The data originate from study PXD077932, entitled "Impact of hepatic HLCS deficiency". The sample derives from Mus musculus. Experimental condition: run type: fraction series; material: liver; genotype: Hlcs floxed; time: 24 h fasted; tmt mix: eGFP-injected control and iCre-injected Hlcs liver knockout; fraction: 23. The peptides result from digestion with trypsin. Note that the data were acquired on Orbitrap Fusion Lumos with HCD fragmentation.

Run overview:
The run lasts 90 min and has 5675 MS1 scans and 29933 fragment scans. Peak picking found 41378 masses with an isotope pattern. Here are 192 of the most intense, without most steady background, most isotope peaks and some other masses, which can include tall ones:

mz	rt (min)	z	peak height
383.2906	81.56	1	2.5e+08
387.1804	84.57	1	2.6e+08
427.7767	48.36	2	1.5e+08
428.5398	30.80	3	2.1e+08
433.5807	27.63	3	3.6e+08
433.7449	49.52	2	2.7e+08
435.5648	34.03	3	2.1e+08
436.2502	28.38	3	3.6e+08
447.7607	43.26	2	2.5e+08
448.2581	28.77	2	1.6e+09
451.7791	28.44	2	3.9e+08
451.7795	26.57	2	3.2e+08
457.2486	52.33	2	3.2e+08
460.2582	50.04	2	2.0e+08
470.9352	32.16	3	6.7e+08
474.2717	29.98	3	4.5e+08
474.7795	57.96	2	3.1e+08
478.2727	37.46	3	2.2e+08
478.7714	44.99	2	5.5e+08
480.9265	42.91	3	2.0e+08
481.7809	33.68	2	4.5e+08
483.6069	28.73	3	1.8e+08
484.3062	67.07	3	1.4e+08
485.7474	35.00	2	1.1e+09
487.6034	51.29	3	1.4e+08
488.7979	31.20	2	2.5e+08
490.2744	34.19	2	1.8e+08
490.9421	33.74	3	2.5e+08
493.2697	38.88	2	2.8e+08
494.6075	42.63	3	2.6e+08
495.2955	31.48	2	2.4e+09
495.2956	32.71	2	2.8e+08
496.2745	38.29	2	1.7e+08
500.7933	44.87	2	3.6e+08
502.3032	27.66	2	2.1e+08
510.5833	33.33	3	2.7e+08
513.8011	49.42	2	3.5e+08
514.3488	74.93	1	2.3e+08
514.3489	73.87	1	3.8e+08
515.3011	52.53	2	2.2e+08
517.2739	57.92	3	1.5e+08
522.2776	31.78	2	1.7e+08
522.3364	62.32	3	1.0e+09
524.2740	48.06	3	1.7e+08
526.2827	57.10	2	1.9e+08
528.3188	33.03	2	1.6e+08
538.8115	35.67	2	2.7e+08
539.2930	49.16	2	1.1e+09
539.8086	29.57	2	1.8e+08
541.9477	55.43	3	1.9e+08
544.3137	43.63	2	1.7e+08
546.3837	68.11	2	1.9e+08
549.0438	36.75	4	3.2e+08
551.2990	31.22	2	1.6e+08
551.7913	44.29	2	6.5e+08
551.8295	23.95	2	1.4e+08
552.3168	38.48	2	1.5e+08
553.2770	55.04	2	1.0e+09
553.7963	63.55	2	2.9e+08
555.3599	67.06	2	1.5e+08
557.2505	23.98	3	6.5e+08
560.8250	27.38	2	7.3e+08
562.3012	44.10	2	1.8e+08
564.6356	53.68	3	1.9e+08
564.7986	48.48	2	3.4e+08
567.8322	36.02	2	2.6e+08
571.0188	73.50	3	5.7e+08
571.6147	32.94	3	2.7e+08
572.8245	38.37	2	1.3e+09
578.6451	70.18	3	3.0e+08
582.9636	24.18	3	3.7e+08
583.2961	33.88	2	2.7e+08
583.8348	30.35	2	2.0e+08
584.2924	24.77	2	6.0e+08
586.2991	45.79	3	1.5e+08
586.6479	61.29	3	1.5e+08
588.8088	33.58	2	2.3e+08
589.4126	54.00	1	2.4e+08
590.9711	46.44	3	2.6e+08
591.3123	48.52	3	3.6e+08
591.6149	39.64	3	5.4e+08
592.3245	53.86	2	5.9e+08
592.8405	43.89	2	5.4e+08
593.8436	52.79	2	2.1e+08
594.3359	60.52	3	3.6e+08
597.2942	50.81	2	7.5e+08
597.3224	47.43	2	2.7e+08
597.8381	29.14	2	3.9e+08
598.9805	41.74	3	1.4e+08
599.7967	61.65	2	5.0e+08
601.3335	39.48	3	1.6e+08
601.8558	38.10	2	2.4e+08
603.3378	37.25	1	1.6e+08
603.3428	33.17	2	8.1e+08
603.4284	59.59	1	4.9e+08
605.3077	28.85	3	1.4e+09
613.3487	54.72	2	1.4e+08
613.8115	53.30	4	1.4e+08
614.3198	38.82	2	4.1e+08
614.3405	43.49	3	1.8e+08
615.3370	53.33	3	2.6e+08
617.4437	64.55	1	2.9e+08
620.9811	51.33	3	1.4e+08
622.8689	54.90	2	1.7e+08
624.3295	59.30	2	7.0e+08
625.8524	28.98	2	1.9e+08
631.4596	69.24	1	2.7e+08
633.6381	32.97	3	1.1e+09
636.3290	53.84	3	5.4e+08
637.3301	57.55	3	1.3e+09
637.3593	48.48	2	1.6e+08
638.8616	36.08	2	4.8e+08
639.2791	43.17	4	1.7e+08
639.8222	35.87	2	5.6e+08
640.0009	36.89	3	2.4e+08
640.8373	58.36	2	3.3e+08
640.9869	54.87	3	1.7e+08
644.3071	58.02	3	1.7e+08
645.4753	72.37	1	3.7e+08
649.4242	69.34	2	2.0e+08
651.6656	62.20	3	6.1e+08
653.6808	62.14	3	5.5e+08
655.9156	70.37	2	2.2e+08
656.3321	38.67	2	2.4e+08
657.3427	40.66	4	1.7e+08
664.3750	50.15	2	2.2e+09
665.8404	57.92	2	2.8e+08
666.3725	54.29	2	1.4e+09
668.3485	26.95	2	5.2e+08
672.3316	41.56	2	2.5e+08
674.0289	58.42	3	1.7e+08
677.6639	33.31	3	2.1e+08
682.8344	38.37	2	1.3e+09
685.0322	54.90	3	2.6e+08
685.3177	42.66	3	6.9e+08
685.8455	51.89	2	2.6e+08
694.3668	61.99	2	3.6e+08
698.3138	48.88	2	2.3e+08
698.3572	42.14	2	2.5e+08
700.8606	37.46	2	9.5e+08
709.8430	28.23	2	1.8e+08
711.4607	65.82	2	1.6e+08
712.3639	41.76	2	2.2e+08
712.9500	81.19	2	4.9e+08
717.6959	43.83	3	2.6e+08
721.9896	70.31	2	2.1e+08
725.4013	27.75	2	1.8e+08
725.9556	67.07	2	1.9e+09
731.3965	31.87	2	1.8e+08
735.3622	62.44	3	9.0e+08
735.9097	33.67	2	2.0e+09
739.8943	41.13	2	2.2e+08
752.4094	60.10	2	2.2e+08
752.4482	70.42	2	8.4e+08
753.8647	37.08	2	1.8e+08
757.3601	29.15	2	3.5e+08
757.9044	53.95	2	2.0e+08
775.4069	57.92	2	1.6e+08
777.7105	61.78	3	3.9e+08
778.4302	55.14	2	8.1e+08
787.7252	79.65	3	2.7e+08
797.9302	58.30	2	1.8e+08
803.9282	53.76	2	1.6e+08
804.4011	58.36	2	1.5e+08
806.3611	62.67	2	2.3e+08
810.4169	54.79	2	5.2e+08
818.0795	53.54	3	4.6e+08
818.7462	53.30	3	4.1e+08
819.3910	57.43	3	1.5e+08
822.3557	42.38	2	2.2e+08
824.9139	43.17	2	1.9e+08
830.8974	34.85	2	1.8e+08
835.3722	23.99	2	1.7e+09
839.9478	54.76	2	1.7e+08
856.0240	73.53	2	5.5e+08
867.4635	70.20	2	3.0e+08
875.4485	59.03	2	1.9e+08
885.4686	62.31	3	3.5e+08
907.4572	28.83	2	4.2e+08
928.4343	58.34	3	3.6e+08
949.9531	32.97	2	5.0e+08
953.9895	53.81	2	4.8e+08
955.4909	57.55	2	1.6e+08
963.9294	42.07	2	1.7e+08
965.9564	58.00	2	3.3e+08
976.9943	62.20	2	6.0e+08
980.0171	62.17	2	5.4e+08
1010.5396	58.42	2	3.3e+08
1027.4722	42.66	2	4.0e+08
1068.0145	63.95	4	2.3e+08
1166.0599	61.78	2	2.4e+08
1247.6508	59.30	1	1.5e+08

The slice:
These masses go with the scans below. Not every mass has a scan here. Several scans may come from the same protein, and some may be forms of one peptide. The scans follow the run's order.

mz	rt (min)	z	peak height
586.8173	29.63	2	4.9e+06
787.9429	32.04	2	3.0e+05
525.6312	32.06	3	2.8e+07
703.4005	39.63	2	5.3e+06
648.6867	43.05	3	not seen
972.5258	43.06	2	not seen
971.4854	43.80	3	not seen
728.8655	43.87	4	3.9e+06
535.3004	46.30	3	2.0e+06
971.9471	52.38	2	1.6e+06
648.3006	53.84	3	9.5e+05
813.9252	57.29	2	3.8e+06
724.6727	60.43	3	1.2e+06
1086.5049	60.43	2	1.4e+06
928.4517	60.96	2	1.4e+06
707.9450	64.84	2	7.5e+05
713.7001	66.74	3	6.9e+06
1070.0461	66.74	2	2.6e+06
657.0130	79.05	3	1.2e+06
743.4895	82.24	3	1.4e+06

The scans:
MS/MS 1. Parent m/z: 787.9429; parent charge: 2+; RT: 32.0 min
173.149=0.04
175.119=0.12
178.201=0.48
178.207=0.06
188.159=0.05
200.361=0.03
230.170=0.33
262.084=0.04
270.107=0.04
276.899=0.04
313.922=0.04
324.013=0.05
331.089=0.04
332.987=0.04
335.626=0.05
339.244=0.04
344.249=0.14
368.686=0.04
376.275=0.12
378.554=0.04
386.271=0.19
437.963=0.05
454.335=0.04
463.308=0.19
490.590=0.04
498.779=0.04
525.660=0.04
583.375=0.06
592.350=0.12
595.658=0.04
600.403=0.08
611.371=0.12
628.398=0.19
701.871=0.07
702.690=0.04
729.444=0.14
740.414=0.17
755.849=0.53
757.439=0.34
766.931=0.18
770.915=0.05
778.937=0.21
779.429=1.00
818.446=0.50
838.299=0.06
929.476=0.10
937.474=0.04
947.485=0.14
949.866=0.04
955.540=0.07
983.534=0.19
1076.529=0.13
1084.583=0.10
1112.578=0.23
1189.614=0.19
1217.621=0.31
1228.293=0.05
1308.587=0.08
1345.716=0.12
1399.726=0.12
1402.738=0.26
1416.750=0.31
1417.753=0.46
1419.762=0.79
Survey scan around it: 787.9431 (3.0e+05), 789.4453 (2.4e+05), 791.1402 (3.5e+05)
Peak identities: {"y1 +K(tmt)": 376.28, "y2 +S": 463.31, "y3 +E": 592.35, "y5 +PE": 818.45, "y6 +E": 947.49, "y7 +E": 1076.53, "y8 +L": 1189.61, "b1 +(tmt)-R": 386.27, "b3 +LE": 628.40, "b4 +E": 757.44, "b6 +PE": 983.53, "b7 +E": 1112.58, "y6-H2O": 929.48, "b3-NH3": 611.37, "b4-NH3": 740.41, "a3": 600.40, "a4": 729.44, "a6": 955.54, "a7": 1084.58, "p-H2O 2+": 778.94, "p-NH3 2+": 779.43, "whole tag": 230.17}
Possible identities:
#1 (tmt)-RLEEPEESK(tmt)	99%

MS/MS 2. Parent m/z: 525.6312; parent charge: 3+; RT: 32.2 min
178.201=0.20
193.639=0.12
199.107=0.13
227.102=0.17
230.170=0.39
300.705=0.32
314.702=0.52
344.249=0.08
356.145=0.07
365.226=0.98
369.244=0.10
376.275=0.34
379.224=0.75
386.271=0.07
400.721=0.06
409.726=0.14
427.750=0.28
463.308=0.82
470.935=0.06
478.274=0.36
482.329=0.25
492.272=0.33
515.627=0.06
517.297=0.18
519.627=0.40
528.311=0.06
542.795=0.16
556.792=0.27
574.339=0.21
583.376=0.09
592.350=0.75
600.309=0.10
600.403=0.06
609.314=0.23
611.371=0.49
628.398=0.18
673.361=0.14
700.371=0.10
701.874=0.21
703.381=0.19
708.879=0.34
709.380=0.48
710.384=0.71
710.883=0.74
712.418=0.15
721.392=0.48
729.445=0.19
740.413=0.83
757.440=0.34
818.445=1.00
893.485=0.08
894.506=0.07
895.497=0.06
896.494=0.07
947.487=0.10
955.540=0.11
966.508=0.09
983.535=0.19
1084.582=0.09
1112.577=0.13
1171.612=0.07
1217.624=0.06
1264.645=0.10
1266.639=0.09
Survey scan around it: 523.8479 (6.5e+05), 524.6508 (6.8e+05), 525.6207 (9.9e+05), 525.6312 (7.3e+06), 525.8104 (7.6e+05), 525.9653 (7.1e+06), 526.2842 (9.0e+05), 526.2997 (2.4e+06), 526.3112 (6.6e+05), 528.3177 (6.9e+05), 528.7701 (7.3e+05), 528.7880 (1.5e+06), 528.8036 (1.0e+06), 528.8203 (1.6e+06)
Same neutral mass as scan 1, at another charge and at about the same time. Recurring here: that scan's b4, b6, b7, y1, y2, y3, y5 and y6.
Peak identities: {"y1 +K(tmt)": 376.28, "y2 +S": 463.31, "y3 +E": 592.35, "y4 +E": 721.39, "y5 +P": 818.45, "y5 2+": 409.73, "y6 +E": 947.49, "b1 +(tmt)-R": 386.27, "b1 2+": 193.64, "b3 +LE": 628.40, "b3 2+": 314.70, "b4 +E": 757.44, "b4 2+": 379.22, "b5 2+ +P": 427.75, "b6 +E": 983.54, "b6 2+": 492.27, "b7 +E": 1112.58, "b7 2+": 556.79, "b8 2+ +S": 600.31, "y3-H2O": 574.34, "y4-H2O": 703.38, "y5-H2O 2+": 400.72, "y8-H2O": 1171.61, "b2-NH3": 482.33, "b3-NH3": 611.37, "b4-NH3": 740.41, "b6-NH3": 966.51, "a3": 600.40, "a4": 729.45, "a6": 955.54, "a7": 1084.58, "p-H2O 3+": 519.63, "int EP-CO": 199.11, "int EP": 227.10, "int EEP": 356.15, "whole tag": 230.17}
Possible identities:
#1 (tmt)-RLEEPEESK(tmt)	99%

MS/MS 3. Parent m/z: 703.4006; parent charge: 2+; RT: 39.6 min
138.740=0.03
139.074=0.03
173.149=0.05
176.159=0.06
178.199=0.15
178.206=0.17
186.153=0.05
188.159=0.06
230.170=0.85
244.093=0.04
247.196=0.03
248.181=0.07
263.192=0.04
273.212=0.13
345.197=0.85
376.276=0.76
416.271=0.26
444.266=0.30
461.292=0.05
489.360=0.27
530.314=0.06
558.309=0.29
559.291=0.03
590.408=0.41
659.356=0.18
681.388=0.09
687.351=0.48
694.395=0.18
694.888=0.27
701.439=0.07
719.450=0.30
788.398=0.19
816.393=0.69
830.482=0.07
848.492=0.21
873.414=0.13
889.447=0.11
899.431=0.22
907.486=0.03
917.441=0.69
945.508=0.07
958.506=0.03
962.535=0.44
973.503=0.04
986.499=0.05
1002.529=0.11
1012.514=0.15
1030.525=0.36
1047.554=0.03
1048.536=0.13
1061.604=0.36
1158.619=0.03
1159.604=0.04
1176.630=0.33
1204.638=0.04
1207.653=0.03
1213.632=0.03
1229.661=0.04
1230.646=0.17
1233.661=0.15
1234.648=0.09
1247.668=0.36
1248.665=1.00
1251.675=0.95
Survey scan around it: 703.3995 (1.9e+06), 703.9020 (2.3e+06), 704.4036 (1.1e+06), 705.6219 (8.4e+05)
Peak identities: {"y1 +K(tmt)": 376.28, "y2 +I": 489.36, "y3 +T": 590.41, "y4 +E": 719.45, "y5 +E": 848.49, "y6 +N": 962.54, "y7 +V": 1061.60, "b1 +(tmt)-D": 345.20, "b2 +V": 444.27, "b3 +N": 558.31, "b4 +E": 687.35, "b5 +E": 816.39, "b6 +T": 917.44, "b7 +I": 1030.53, "y4-H2O": 701.44, "y5-H2O": 830.48, "y6-NH3": 945.51, "b6-H2O": 899.43, "b7-H2O": 1012.51, "a2": 416.27, "a3": 530.31, "a4": 659.36, "a5": 788.40, "a6": 889.45, "a7": 1002.53, "p-H2O 2+": 694.40, "p-NH3 2+": 694.89, "int NE": 244.09, "whole tag": 230.17}
Possible identities:
#1 (tmt)-DVNEETIK(tmt)	99%

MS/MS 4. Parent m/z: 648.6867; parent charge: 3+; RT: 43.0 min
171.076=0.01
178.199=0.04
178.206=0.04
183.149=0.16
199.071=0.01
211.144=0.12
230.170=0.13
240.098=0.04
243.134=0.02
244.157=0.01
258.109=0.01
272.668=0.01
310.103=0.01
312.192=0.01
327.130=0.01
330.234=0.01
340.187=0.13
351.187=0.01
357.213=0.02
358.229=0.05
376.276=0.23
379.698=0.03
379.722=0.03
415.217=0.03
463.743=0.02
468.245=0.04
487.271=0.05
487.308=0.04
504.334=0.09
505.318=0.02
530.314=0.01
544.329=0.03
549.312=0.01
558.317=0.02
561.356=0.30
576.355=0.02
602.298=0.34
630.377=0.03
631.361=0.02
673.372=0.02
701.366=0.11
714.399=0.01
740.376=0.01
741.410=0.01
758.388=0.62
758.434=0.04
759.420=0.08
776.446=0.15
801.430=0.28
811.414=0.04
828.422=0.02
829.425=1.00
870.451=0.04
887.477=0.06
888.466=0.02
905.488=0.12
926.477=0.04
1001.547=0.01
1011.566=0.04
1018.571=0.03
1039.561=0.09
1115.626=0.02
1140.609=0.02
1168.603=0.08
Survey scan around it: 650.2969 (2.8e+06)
Peak identities: {"y1 +K(tmt)": 376.28, "y2 +Q": 504.33, "y3 +G": 561.36, "y5 +QS": 776.45, "y6 +E": 905.49, "y7 +L": 1018.57, "y8 +P": 1115.63, "y8 2+": 558.32, "b1 +(tmt)-Q": 358.23, "b2 +E": 487.27, "b3 +D": 602.30, "b4 +V": 701.37, "b5 +G": 758.39, "b6 +A": 829.43, "b7 +P": 926.48, "b8 +L": 1039.56, "b9 +E": 1168.60, "y2-NH3": 487.31, "y2-NH3 2+": 244.16, "y3-NH3": 544.33, "y3-NH3 2+": 272.67, "y4-H2O": 630.38, "y4-NH3": 631.36, "y5-H2O": 758.43, "y5-NH3": 759.42, "y5-H2O 2+": 379.72, "y6-H2O": 887.48, "y6-NH3": 888.47, "y7-NH3": 1001.55, "y8-H2O 2+": 549.31, "b5-H2O": 740.38, "b6-H2O": 811.41, "a1": 330.23, "a4": 673.37, "a6": 801.43, "a8": 1011.57, "a9": 1140.61, "int PL-CO": 183.15, "int PL": 211.14, "int EQ-H2O": 240.10, "int LE": 243.13, "int EQ": 258.11, "int PLE": 340.19, "int PLEQ": 468.25, "whole tag": 230.17}
Possible identities:
#1 (tmt)-QEDVGAPLEQSGQK(tmt)	99%

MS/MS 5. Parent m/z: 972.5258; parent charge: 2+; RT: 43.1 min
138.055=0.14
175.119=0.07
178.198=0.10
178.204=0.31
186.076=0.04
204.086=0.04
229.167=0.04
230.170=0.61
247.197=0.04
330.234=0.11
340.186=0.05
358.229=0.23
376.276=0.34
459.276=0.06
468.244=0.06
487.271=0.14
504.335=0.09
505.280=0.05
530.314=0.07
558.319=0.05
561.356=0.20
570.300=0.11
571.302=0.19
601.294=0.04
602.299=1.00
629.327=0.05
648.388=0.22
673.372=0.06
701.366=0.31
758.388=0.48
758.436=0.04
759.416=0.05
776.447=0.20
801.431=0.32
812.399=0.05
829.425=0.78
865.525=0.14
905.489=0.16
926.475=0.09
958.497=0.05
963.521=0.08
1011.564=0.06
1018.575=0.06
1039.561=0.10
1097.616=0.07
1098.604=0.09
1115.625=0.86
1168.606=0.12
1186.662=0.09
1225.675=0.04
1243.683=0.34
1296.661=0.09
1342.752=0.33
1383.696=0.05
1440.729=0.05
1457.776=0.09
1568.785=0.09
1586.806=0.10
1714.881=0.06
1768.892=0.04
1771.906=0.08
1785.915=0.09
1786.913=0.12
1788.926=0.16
The same neutral mass as scan 4, at another charge and at about the same time. Shared peaks include that scan's y1, y2, y3, y5, y6, y7, y8 and y8 2+.
Peak identities: {"y1 +K(tmt)": 376.28, "y2 +Q": 504.34, "y3 +G": 561.36, "y4 +S": 648.39, "y5 +Q": 776.45, "y6 +E": 905.49, "y7 +L": 1018.58, "y8 +P": 1115.63, "y8 2+": 558.32, "y9 +A": 1186.66, "y10 +G": 1243.68, "y11 +V": 1342.75, "y12 +D": 1457.78, "b1 +(tmt)-Q": 358.23, "b2 +E": 487.27, "b3 +D": 602.30, "b4 +V": 701.37, "b5 +G": 758.39, "b6 +A": 829.43, "b7 +P": 926.48, "b8 +L": 1039.56, "b9 +E": 1168.61, "b10 +Q": 1296.66, "b11 +S": 1383.70, "b12 +G": 1440.73, "b13 +Q": 1568.79, "y5-H2O": 758.44, "y5-NH3": 759.42, "y8-H2O": 1097.62, "y8-NH3": 1098.60, "y10-H2O": 1225.68, "b6-NH3": 812.40, "a1": 330.23, "a2": 459.28, "a4": 673.37, "a6": 801.43, "a8": 1011.56, "p-H2O 2+": 963.52, "int PLE": 340.19, "int PLEQ": 468.24, "whole tag": 230.17}
Possible identities:
#1 (tmt)-QEDVGAPLEQSGQK(tmt)	99%

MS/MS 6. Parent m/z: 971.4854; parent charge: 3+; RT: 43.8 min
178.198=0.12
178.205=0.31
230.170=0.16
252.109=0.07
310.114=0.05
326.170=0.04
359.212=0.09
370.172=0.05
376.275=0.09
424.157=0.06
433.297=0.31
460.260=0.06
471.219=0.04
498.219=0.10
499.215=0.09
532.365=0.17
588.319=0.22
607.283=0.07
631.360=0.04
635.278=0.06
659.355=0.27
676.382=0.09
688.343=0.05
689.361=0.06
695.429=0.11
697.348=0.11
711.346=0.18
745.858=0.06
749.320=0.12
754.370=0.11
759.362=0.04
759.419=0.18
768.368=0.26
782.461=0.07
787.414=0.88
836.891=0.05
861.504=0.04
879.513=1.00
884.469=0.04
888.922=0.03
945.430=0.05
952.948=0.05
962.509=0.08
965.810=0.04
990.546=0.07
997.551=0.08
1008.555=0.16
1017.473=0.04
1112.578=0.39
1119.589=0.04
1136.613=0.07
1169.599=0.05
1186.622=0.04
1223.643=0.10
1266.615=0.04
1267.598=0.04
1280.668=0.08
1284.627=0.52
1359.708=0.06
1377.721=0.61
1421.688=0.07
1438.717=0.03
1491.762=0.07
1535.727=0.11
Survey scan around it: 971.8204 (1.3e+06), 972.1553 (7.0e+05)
Peak identities: {"y1 +K(tmt)": 376.28, "y2 +G": 433.30, "y3 +V": 532.37, "y4 +Y": 695.43, "y5 +S": 782.46, "y6 +P": 879.51, "y7 +E": 1008.56, "y8 +Q": 1136.61, "y9 +S": 1223.64, "y10 +G": 1280.67, "y11 +P": 1377.72, "y11 2+": 689.36, "y12 +N": 1491.76, "b1 +(tmt)-E": 359.21, "b2 +T": 460.26, "b3 +Q": 588.32, "b4 +A": 659.36, "b5 +Q": 787.41, "b6 +P": 884.47, "b7 +L": 997.55, "b8 +D": 1112.58, "b9 +G": 1169.60, "b10 +D": 1284.63, "b11 +H": 1421.69, "b11 2+": 711.35, "b12 +N": 1535.73, "b12 2+": 768.37, "b15 2+ +PGS": 888.92, "b16 2+ +Q": 952.95, "b17 2+ +E": 1017.47, "y6-H2O": 861.50, "y7-H2O": 990.55, "y8-NH3": 1119.59, "y11-H2O": 1359.71, "b10-H2O": 1266.62, "b10-NH3": 1267.60, "b12-H2O 2+": 759.36, "b14-NH3 2+": 836.89, "a4": 631.36, "a5": 759.42, "p-NH3 3+": 965.81, "int HN": 252.11, "int GDH": 310.11, "int PLD": 326.17, "int PGSQ": 370.17, "int GDHN": 424.16, "int PLDGD": 498.22, "int PGSQE": 499.22, "int PLDGDH": 635.28, "whole tag": 230.17}
Possible identities:
#1 (tmt)-ETQAQPLDGDHNPGSQEPSYVGK(tmt)	99%

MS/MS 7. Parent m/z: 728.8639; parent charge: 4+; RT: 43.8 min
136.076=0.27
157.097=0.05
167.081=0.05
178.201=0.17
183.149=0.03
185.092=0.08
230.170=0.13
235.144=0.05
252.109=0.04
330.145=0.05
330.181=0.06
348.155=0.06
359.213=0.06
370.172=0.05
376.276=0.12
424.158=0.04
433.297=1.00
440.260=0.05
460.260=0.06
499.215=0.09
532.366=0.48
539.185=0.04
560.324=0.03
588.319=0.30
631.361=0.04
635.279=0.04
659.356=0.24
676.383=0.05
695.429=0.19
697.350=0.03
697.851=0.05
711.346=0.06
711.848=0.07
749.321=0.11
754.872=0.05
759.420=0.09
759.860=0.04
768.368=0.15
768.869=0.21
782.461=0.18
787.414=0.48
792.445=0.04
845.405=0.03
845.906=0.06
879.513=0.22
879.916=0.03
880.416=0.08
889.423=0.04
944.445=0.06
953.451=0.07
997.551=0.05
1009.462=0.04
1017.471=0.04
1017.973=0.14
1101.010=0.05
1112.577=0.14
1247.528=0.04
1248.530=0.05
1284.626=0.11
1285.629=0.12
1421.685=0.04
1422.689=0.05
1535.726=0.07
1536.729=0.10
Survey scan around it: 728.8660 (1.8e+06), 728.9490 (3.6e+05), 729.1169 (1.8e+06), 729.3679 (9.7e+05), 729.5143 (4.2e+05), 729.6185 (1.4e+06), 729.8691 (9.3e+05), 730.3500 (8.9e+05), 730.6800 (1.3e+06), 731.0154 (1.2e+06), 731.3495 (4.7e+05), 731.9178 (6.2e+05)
The same neutral mass as scan 6, in a different charge state and at about the same time. Shared peaks include scan 6's b12 2+, b17 2+, y1, y2, y3, y4, y5 and y6.
Peak identities: {"y1 +K(tmt)": 376.28, "y2 +G": 433.30, "y3 +V": 532.37, "y4 +Y": 695.43, "y5 +S": 782.46, "y6 +P": 879.51, "y6 2+": 440.26, "b1 +(tmt)-E": 359.21, "b2 +T": 460.26, "b3 +Q": 588.32, "b4 +A": 659.36, "b5 +Q": 787.41, "b7 +PL": 997.55, "b8 +D": 1112.58, "b10 +GD": 1284.63, "b11 +H": 1421.69, "b11 2+": 711.35, "b12 +N": 1535.73, "b12 2+": 768.37, "b14 2+ +PG": 845.41, "b17 2+ +SQE": 1017.47, "b12-NH3 2+": 759.86, "b15-H2O 2+": 879.92, "b15-NH3 2+": 880.42, "b16-NH3 2+": 944.45, "b19-NH3 2+": 1101.01, "a3": 560.32, "a4": 631.36, "a5": 759.42, "int VG": 157.10, "int PS-H2O": 167.08, "int PS": 185.09, "int HN": 252.11, "int PSY-H2O": 330.15, "int PSY": 348.16, "int PGSQ": 370.17, "int GDHN": 424.16, "int PGSQE": 499.22, "int PLDGDH": 635.28, "immonium Y": 136.08, "whole tag": 230.17, "b11 2+ isotope": 711.85, "b12 2+ isotope": 768.87, "b14 2+ isotope": 845.91, "b10 isotope": 1285.63, "b11 isotope": 1422.69, "b12 isotope": 1536.73}
Possible identities:
#1 (tmt)-ETQAQPLDGDHNPGSQEPSYVGK(tmt)	99%

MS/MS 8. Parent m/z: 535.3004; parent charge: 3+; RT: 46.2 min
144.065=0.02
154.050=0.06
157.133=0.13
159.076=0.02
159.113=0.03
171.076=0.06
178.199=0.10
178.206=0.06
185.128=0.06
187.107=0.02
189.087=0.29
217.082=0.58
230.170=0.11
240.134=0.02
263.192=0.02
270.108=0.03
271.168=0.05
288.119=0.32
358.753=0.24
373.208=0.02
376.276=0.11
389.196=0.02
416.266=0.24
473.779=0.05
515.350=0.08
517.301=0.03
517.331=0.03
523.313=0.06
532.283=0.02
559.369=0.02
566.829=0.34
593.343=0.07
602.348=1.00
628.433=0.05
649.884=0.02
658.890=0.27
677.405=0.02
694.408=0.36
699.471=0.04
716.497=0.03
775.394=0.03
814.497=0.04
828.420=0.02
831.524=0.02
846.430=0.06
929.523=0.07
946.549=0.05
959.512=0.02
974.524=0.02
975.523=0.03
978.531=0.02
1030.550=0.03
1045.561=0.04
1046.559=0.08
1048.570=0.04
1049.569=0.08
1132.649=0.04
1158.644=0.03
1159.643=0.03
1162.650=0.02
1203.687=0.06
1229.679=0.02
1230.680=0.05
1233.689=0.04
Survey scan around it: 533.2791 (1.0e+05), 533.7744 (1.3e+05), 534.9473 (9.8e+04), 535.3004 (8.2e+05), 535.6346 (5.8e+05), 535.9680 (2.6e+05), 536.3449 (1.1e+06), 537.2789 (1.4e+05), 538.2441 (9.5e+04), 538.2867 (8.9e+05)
Peak identities: {"y1 +K(tmt)": 376.28, "y4 +AIR": 716.50, "y4 2+": 358.75, "y5 +D": 831.52, "y5 2+": 416.27, "y6 +D": 946.55, "y6 2+": 473.78, "y7 2+ +V": 523.31, "y8 +S": 1132.65, "y8 2+": 566.83, "y9 +A": 1203.69, "y9 2+": 602.35, "y10 2+ +I": 658.89, "y11 2+ +A": 694.41, "b2 +SE": 217.08, "b3 +A": 288.12, "y2-NH3": 515.35, "y3-NH3": 628.43, "y4-NH3": 699.47, "y5-NH3": 814.50, "y6-NH3": 929.52, "y9-H2O 2+": 593.34, "y10-H2O 2+": 649.88, "b3-H2O": 270.11, "a2": 189.09, "int AI-CO": 157.13, "int AS": 159.08, "int SV-CO": 159.11, "int AI": 185.13, "int SV": 187.11, "whole tag": 230.17}
Possible identities:
#1 SEAIASVDDAIRK(tmt)	99%

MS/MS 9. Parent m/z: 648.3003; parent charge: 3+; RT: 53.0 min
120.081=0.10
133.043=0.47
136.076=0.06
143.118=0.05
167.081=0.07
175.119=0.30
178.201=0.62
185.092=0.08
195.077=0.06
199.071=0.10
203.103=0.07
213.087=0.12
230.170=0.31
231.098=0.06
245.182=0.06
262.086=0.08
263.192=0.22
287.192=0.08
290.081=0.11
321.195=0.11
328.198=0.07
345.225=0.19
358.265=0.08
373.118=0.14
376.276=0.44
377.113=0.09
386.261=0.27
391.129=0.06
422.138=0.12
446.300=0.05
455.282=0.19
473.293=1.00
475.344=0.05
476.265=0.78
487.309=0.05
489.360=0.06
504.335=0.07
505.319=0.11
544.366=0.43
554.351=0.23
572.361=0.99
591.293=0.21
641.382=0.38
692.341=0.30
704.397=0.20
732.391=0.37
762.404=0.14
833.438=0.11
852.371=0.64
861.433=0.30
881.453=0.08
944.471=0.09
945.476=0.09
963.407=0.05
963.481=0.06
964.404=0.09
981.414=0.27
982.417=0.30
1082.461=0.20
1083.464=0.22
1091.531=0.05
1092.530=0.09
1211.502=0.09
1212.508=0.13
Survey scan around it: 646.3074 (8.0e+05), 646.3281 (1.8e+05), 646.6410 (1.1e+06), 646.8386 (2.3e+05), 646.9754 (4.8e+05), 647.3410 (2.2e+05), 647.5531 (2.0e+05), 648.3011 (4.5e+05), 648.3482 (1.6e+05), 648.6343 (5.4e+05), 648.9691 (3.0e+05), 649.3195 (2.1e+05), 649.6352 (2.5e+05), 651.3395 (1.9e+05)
Peak identities: {"y1 +R": 175.12, "y3 +GL": 345.23, "y4 +M": 476.27, "y5 +D": 591.29, "y6 +T": 692.34, "y7 +C(cam)": 852.37, "y8 +E": 981.41, "y9 +T": 1082.46, "y10 +E": 1211.50, "b1 +(tmt)-G": 287.19, "b2 +V": 386.26, "b3 +S": 473.29, "b4 +V": 572.36, "b5 +C(cam)": 732.39, "b6 +E": 861.43, "b8 +TE": 1091.53, "y3-NH3": 328.20, "y8-H2O": 963.41, "b3-H2O": 455.28, "b4-H2O": 554.35, "b7-H2O": 944.47, "a2": 358.27, "a4": 544.37, "a5": 704.40, "a6": 833.44, "int ET-CO": 203.10, "int ET-H2O": 213.09, "int ET": 231.10, "int C(cam)T": 262.09, "int C(cam)E": 290.08, "int C(cam)ET-H2O": 373.12, "int C(cam)TD": 377.11, "int C(cam)ET": 391.13, "immonium C(cam)": 133.04, "whole tag": 230.17, "b7-H2O isotope": 945.48, "y8 isotope": 982.42, "y9 isotope": 1083.46}
Possible identities:
#1 (tmt)-GVSVC(cam)ETEC(cam)TDMGLR	99%

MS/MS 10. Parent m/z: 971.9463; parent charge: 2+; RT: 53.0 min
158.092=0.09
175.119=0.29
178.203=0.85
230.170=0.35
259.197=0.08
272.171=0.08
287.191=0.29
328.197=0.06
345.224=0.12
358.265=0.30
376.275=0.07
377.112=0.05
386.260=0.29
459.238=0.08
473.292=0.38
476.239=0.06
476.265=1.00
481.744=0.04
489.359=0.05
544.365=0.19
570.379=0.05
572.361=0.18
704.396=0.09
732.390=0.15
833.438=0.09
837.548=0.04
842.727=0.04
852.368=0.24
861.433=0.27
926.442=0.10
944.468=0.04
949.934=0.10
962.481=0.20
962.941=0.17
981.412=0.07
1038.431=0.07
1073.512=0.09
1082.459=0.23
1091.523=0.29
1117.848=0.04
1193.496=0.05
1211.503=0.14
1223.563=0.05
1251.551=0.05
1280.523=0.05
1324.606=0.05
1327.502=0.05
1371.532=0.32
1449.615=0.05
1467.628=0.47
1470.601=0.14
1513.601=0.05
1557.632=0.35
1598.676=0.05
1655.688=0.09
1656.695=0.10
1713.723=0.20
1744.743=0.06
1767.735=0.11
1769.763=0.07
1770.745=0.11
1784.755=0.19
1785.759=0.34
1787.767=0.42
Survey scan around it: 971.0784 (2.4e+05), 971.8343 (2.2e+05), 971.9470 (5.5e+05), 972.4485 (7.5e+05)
Same neutral mass as scan 9, at another charge and at about the same time. Recurring here: that scan's b8, y1, y3, y4, y7, y8, y9 and y10.
Peak identities: {"y1 +R": 175.12, "y3 +GL": 345.22, "y4 +M": 476.27, "y7 +C(cam)TD": 852.37, "y8 +E": 981.41, "y9 +T": 1082.46, "y10 +E": 1211.50, "y11 +C(cam)": 1371.53, "y12 +V": 1470.60, "y13 +S": 1557.63, "y14 +V": 1656.70, "b1 +(tmt)-G": 287.19, "b2 +V": 386.26, "b3 +S": 473.29, "b4 +V": 572.36, "b5 +C(cam)": 732.39, "b6 +E": 861.43, "b7 +T": 962.48, "b8 +E": 1091.52, "b9 +C(cam)": 1251.55, "b11 +TD": 1467.63, "b12 +M": 1598.68, "b13 +G": 1655.69, "y1-NH3": 158.09, "y3-NH3": 328.20, "y4-NH3": 459.24, "y10-H2O": 1193.50, "b7-H2O": 944.47, "b8-H2O": 1073.51, "b11-H2O": 1449.62, "a1": 259.20, "a2": 358.27, "a4": 544.37, "a5": 704.40, "a6": 833.44, "a9": 1223.56, "p-H2O 2+": 962.94, "int C(cam)TD": 377.11, "whole tag": 230.17}
Possible identities:
#1 (tmt)-GVSVC(cam)ETEC(cam)TDMGLR	99%

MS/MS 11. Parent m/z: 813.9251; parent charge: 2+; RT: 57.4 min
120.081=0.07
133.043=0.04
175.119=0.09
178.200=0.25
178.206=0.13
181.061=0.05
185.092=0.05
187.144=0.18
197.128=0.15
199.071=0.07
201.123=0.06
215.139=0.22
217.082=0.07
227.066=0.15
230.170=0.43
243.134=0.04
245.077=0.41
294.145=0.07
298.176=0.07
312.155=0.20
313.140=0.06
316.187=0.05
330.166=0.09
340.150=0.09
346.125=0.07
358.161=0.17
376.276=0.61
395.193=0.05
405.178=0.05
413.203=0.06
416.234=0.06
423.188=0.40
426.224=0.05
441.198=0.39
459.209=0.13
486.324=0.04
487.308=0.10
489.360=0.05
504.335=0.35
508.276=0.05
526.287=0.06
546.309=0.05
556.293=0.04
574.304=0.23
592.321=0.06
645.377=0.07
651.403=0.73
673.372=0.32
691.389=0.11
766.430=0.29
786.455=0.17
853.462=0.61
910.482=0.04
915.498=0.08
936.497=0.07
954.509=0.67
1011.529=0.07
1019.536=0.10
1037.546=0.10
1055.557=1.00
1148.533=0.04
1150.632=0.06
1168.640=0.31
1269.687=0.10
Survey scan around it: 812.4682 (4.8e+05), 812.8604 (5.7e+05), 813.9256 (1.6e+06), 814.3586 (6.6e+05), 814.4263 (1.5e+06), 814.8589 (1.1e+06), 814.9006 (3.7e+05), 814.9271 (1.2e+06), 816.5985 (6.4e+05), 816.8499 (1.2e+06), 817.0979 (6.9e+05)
Peak identities: {"y1 +K(tmt)": 376.28, "y2 +Q": 504.34, "y3 +F": 651.40, "y4 +D": 766.43, "y5 +S": 853.46, "y6 +T": 954.51, "y7 +T": 1055.56, "y8 +L": 1168.64, "y9 +T": 1269.69, "b2 +ED": 245.08, "b3 +L": 358.16, "b4 +T": 459.21, "y2-H2O": 486.32, "y2-NH3": 487.31, "y6-H2O": 936.50, "y7-H2O": 1037.55, "y8-H2O": 1150.63, "b2-H2O": 227.07, "b3-H2O": 340.15, "b4-H2O": 441.20, "a2": 217.08, "a3": 330.17, "int LT-CO": 187.14, "int LT-H2O": 197.13, "int LT": 215.14, "int TLT-H2O": 298.18, "int TLT": 316.19, "immonium F": 120.08, "whole tag": 230.17}
Possible identities:
#1 EDLTLTTSDFQK(tmt)	99%

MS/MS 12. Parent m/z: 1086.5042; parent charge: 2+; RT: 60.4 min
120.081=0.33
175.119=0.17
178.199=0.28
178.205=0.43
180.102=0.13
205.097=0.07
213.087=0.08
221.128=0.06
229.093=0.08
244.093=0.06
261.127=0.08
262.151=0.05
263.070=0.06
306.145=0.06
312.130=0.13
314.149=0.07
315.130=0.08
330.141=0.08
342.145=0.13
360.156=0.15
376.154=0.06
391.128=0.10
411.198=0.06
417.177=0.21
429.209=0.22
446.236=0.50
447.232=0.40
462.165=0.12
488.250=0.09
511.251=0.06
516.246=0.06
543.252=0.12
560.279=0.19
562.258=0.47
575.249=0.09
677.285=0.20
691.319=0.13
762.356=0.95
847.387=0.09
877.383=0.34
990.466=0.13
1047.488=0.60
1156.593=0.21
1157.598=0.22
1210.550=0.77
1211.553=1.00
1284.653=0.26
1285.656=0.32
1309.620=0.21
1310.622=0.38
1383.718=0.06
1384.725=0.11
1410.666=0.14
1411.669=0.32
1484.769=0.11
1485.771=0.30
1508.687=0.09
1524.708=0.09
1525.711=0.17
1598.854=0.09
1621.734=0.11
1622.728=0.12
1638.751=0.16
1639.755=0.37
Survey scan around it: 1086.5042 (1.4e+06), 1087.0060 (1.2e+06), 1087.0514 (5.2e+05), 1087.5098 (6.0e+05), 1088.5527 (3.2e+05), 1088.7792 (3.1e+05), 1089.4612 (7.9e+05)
Peak identities: {"y1 +R": 175.12, "y2 +S": 262.15, "y4 +PS": 446.24, "y5 +N": 560.28, "y6 +M": 691.32, "y8 +DA": 877.38, "y9 +I": 990.47, "y10 +G": 1047.49, "y11 +Y": 1210.55, "y12 +V": 1309.62, "y14 +NT": 1524.71, "y15 +N": 1638.75, "y4-NH3": 429.21, "y5-NH3": 543.25, "y15-NH3": 1621.73, "b2-H2O": 213.09, "b3-H2O": 360.16, "b4-H2O": 417.18, "b5-H2O": 516.25, "int FG": 205.10, "int NN": 229.09, "int TFG": 306.15, "int NNT-H2O": 312.13, "int NNT": 330.14, "immonium F": 120.08, "y11 isotope": 1211.55, "y15-NH3 isotope": 1622.73}
Possible identities:
#1 ETFGVNNTVYGIDAMNPSSR	99%

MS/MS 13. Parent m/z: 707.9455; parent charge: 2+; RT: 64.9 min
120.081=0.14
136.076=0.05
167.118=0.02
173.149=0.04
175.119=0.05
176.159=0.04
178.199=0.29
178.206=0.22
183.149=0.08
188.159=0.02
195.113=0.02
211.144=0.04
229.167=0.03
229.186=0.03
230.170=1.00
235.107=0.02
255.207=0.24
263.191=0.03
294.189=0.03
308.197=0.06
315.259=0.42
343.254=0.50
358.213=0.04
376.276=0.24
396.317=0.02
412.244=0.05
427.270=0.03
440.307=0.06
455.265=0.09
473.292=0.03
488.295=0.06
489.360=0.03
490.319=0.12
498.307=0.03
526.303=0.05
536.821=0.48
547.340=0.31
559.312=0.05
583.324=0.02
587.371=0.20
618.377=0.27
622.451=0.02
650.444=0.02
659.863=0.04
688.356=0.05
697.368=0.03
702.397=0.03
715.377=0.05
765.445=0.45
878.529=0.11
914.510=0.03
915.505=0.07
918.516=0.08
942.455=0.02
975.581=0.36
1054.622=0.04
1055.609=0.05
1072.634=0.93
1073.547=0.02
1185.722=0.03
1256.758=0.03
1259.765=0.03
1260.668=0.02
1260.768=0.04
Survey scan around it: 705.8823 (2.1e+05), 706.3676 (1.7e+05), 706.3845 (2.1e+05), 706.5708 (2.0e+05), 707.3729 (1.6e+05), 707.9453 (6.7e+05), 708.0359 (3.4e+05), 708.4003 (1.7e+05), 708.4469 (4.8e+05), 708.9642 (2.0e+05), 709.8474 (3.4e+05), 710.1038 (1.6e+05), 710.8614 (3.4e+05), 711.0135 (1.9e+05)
Peak identities: {"y1 +K(tmt)": 376.28, "y2 +N": 490.32, "y3 +G": 547.34, "y4 +A": 618.38, "y5 +F": 765.45, "y6 +I": 878.53, "y7 +P": 975.58, "y7 2+": 488.30, "y8 +P": 1072.63, "y8 2+": 536.82, "b1 +(tmt)-L": 343.25, "b2 +P": 440.31, "b4 +PI": 650.44, "y2-NH3": 473.29, "y8-NH3": 1055.61, "a1": 315.26, "a4": 622.45, "int PP-CO": 167.12, "int PI-CO": 183.15, "int PP": 195.11, "int PI": 211.14, "int PPI": 308.20, "int PIF": 358.21, "int PPIF": 455.27, "int PPIFA": 526.30, "int PPIFAG": 583.32, "immonium F": 120.08, "whole tag": 230.17}
Possible identities:
#1 (tmt)-LPPIFAGNK(tmt)	99%

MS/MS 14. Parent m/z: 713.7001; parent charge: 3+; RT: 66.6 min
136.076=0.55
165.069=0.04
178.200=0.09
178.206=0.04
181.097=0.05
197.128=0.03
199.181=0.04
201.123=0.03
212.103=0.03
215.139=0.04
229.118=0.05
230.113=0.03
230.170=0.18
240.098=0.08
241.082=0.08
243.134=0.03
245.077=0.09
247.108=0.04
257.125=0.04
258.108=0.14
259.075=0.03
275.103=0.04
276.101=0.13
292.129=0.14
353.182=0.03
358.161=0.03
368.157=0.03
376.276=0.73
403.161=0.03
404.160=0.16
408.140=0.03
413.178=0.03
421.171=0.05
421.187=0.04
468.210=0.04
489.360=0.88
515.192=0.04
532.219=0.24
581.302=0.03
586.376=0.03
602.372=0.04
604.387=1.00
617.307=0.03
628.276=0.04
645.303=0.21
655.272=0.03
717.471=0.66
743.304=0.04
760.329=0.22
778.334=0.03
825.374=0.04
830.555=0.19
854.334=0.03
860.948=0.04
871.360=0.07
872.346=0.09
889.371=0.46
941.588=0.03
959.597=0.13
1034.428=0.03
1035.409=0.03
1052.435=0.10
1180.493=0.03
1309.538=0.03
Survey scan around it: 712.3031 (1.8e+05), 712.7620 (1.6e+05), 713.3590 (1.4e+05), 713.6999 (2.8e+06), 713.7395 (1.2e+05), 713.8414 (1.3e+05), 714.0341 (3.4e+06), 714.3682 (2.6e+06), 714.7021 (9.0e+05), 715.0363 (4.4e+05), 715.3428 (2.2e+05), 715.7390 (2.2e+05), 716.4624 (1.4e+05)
Peak identities: {"y1 +K(tmt)": 376.28, "y2 +I": 489.36, "y3 +D": 604.39, "y4 +L": 717.47, "y5 +L": 830.56, "y6 +E": 959.60, "b2 +M(ox)Q": 276.10, "b3 +Q": 404.16, "b4 +Q": 532.22, "b5 +L": 645.30, "b6 +D": 760.33, "b7 +E": 889.37, "b8 +Y": 1052.44, "b9 +Q": 1180.49, "b10 +E": 1309.54, "y3-H2O": 586.38, "y6-H2O": 941.59, "b2-CH4SO": 212.10, "b2-NH3": 259.08, "b4-NH3": 515.19, "b5-CH4SO": 581.30, "b5-NH3": 628.28, "b6-NH3": 743.30, "b7-CH4SO": 825.37, "b7-H2O": 871.36, "b7-NH3": 872.35, "b8-H2O": 1034.43, "b8-NH3": 1035.41, "a5": 617.31, "int LD-CO": 201.12, "int EL-CO": 215.14, "int LD": 229.12, "int QE-CO": 230.11, "int QE-H2O": 240.10, "int EL": 243.13, "int DE": 245.08, "int QQ": 257.13, "int QE": 258.11, "int YQ": 292.13, "int LDE": 358.16, "int EYQ-H2O": 403.16, "int DEY": 408.14, "int EYQ": 421.17, "immonium Y": 136.08, "whole tag": 230.17}
Possible identities:
#1 M(ox)QQQLDEYQELLDIK(tmt)	99%

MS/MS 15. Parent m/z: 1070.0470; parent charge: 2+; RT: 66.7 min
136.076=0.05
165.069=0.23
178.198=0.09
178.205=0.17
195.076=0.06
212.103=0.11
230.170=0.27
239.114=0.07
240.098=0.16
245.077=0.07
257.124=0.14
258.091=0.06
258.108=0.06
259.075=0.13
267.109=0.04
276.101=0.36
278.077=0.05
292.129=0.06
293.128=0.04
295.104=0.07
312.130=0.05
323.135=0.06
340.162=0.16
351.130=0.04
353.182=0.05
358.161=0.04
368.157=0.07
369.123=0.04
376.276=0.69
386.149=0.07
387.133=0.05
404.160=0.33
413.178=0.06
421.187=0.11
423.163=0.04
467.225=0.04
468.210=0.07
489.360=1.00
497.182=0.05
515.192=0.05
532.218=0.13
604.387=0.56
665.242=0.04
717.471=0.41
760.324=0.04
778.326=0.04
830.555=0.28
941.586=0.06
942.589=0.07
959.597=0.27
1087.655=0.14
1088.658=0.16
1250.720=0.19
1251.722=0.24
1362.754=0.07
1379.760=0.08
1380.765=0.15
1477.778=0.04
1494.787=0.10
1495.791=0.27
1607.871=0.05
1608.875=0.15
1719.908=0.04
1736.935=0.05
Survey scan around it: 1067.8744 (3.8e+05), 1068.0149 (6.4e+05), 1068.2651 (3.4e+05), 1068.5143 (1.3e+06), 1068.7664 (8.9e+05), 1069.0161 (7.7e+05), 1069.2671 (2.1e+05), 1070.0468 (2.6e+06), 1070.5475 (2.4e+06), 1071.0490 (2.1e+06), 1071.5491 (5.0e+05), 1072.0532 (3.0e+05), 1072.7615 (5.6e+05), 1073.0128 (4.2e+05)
The same neutral mass as scan 14, in a different charge state and at about the same time. The peaks in common include scan 14's b4, b6, y1, y2, y3, y4, y5 and y6.
Peak identities: {"y1 +K(tmt)": 376.28, "y2 +I": 489.36, "y3 +D": 604.39, "y4 +L": 717.47, "y5 +L": 830.56, "y6 +E": 959.60, "y7 +Q": 1087.66, "y8 +Y": 1250.72, "y9 +E": 1379.76, "y10 +D": 1494.79, "y11 +L": 1607.87, "b2 +M(ox)Q": 276.10, "b3 +Q": 404.16, "b4 +Q": 532.22, "b6 +LD": 760.32, "y6-H2O": 941.59, "b2-CH4SO": 212.10, "b2-H2O": 258.09, "b2-NH3": 259.08, "b3-CH4SO": 340.16, "b3-H2O": 386.15, "b3-NH3": 387.13, "b4-NH3": 515.19, "int QE-H2O": 240.10, "int DE": 245.08, "int QQ": 257.12, "int QE": 258.11, "int YQ": 292.13, "int LDE": 358.16, "immonium Y": 136.08, "whole tag": 230.17, "y6-H2O isotope": 942.59, "y7 isotope": 1088.66, "y8 isotope": 1251.72}
Possible identities:
#1 M(ox)QQQLDEYQELLDIK(tmt)	99%

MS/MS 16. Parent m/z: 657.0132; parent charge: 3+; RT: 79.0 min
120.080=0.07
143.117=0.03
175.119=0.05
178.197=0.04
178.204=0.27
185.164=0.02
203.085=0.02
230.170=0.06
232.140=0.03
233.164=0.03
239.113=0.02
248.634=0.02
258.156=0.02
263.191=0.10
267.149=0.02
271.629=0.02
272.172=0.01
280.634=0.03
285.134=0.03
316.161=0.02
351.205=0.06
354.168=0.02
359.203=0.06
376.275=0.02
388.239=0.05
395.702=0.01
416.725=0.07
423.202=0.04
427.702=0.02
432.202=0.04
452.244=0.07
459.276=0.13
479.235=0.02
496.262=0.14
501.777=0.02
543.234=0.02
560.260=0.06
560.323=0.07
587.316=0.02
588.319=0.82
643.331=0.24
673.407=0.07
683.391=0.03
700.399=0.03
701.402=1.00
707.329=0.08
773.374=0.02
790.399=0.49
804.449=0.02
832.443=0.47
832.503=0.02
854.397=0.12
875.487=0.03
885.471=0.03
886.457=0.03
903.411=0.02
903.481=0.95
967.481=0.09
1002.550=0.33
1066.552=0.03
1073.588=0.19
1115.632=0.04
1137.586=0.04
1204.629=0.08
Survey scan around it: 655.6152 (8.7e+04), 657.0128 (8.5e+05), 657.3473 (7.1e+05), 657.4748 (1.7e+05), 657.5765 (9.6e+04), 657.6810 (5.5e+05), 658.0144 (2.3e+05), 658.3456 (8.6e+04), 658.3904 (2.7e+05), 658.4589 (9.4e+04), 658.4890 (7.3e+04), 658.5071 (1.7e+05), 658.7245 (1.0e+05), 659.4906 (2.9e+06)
Peak identities: {"y1 +R": 175.12, "y3 +TM(ox)": 423.20, "y4 +H": 560.26, "y4 2+": 280.63, "y5 +F": 707.33, "y5 2+": 354.17, "y6 +F": 854.40, "y6 2+": 427.70, "y7 +L": 967.48, "y8 +V": 1066.55, "y9 +A": 1137.59, "b2 +(tmt)-SA": 388.24, "b3 +A": 459.28, "b4 +E": 588.32, "b5 +I": 701.40, "b6 +M": 832.44, "b7 +A": 903.48, "b8 +V": 1002.55, "b9 +L": 1115.63, "y2-CH4SO": 258.16, "y3-CH4SO": 359.20, "y4-CH4SO": 496.26, "y4-NH3": 543.23, "y4-CH4SO 2+": 248.63, "y4-H2O 2+": 271.63, "y5-CH4SO": 643.33, "y6-CH4SO": 790.40, "y6-CH4SO 2+": 395.70, "y9-CH4SO": 1073.59, "y10-CH4SO": 1204.63, "b5-H2O": 683.39, "b7-H2O": 885.47, "a4": 560.32, "a5": 673.41, "a6": 804.45, "a7": 875.49, "int MA": 203.09, "int HT": 239.11, "int FH": 285.13, "int FFH": 432.20, "immonium F": 120.08, "whole tag": 230.17}
Possible identities:
#1 (tmt)-SAAEIMAVLFFHTM(ox)R	99%

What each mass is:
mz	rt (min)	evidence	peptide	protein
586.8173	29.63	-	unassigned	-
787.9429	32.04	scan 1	(tmt)-RLEEPEESK(tmt)	Eif3j1 (or a close relative)
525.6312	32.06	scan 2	(tmt)-RLEEPEESK(tmt)	Eif3j1 (or a close relative)
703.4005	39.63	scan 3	(tmt)-DVNEETIK(tmt)	Pex1
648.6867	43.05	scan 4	(tmt)-QEDVGAPLEQSGQK(tmt)	Eps8l2
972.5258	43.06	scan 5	(tmt)-QEDVGAPLEQSGQK(tmt)	Eps8l2
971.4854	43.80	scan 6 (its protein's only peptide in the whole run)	(tmt)-ETQAQPLDGDHNPGSQEPSYVGK(tmt)	Pex16 (rests on one peptide)
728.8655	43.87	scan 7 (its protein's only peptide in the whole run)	(tmt)-ETQAQPLDGDHNPGSQEPSYVGK(tmt)	Pex16 (rests on one peptide)
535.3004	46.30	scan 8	SEAIASVDDAIRK(tmt)	Eps8l2
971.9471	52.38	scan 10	(tmt)-GVSVC(cam)ETEC(cam)TDMGLR	Mtarc2
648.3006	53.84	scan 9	(tmt)-GVSVC(cam)ETEC(cam)TDMGLR	Mtarc2
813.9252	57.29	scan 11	EDLTLTTSDFQK(tmt)	Pex1
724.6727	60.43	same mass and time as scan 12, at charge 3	ETFGVNNTVYGIDAMNPSSR	Eif3j1 (or a close relative)
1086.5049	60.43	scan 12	ETFGVNNTVYGIDAMNPSSR	Eif3j1 (or a close relative)
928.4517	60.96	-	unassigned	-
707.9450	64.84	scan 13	(tmt)-LPPIFAGNK(tmt)	Eps8l2
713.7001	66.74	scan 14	M(ox)QQQLDEYQELLDIK(tmt)	Lmna
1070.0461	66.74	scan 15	M(ox)QQQLDEYQELLDIK(tmt)	Lmna
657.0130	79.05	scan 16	(tmt)-SAAEIMAVLFFHTM(ox)R	Tkt
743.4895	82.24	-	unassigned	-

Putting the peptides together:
- Scans 1, 2 and 12: 2 peptides of Eukaryotic translation initiation factor 3 subunit J-A (Eif3j1, Q3UGC7). These scans cover residues 101-109 and 137-156 of its 261 residues. Each could also come from a close relative.
- Scans 3 and 11: 2 peptides of Peroxisomal ATPase PEX1 (Pex1, Q5BL07). These scans cover residues 455-462 and 806-817 of its 1284 residues.
- Scans 4, 5, 8 and 13: 3 peptides of Epidermal growth factor receptor kinase substrate 8-like protein 2 (Eps8l2, Q99K30). These scans cover residues 65-77, 554-567 and 578-586 of its 729 residues.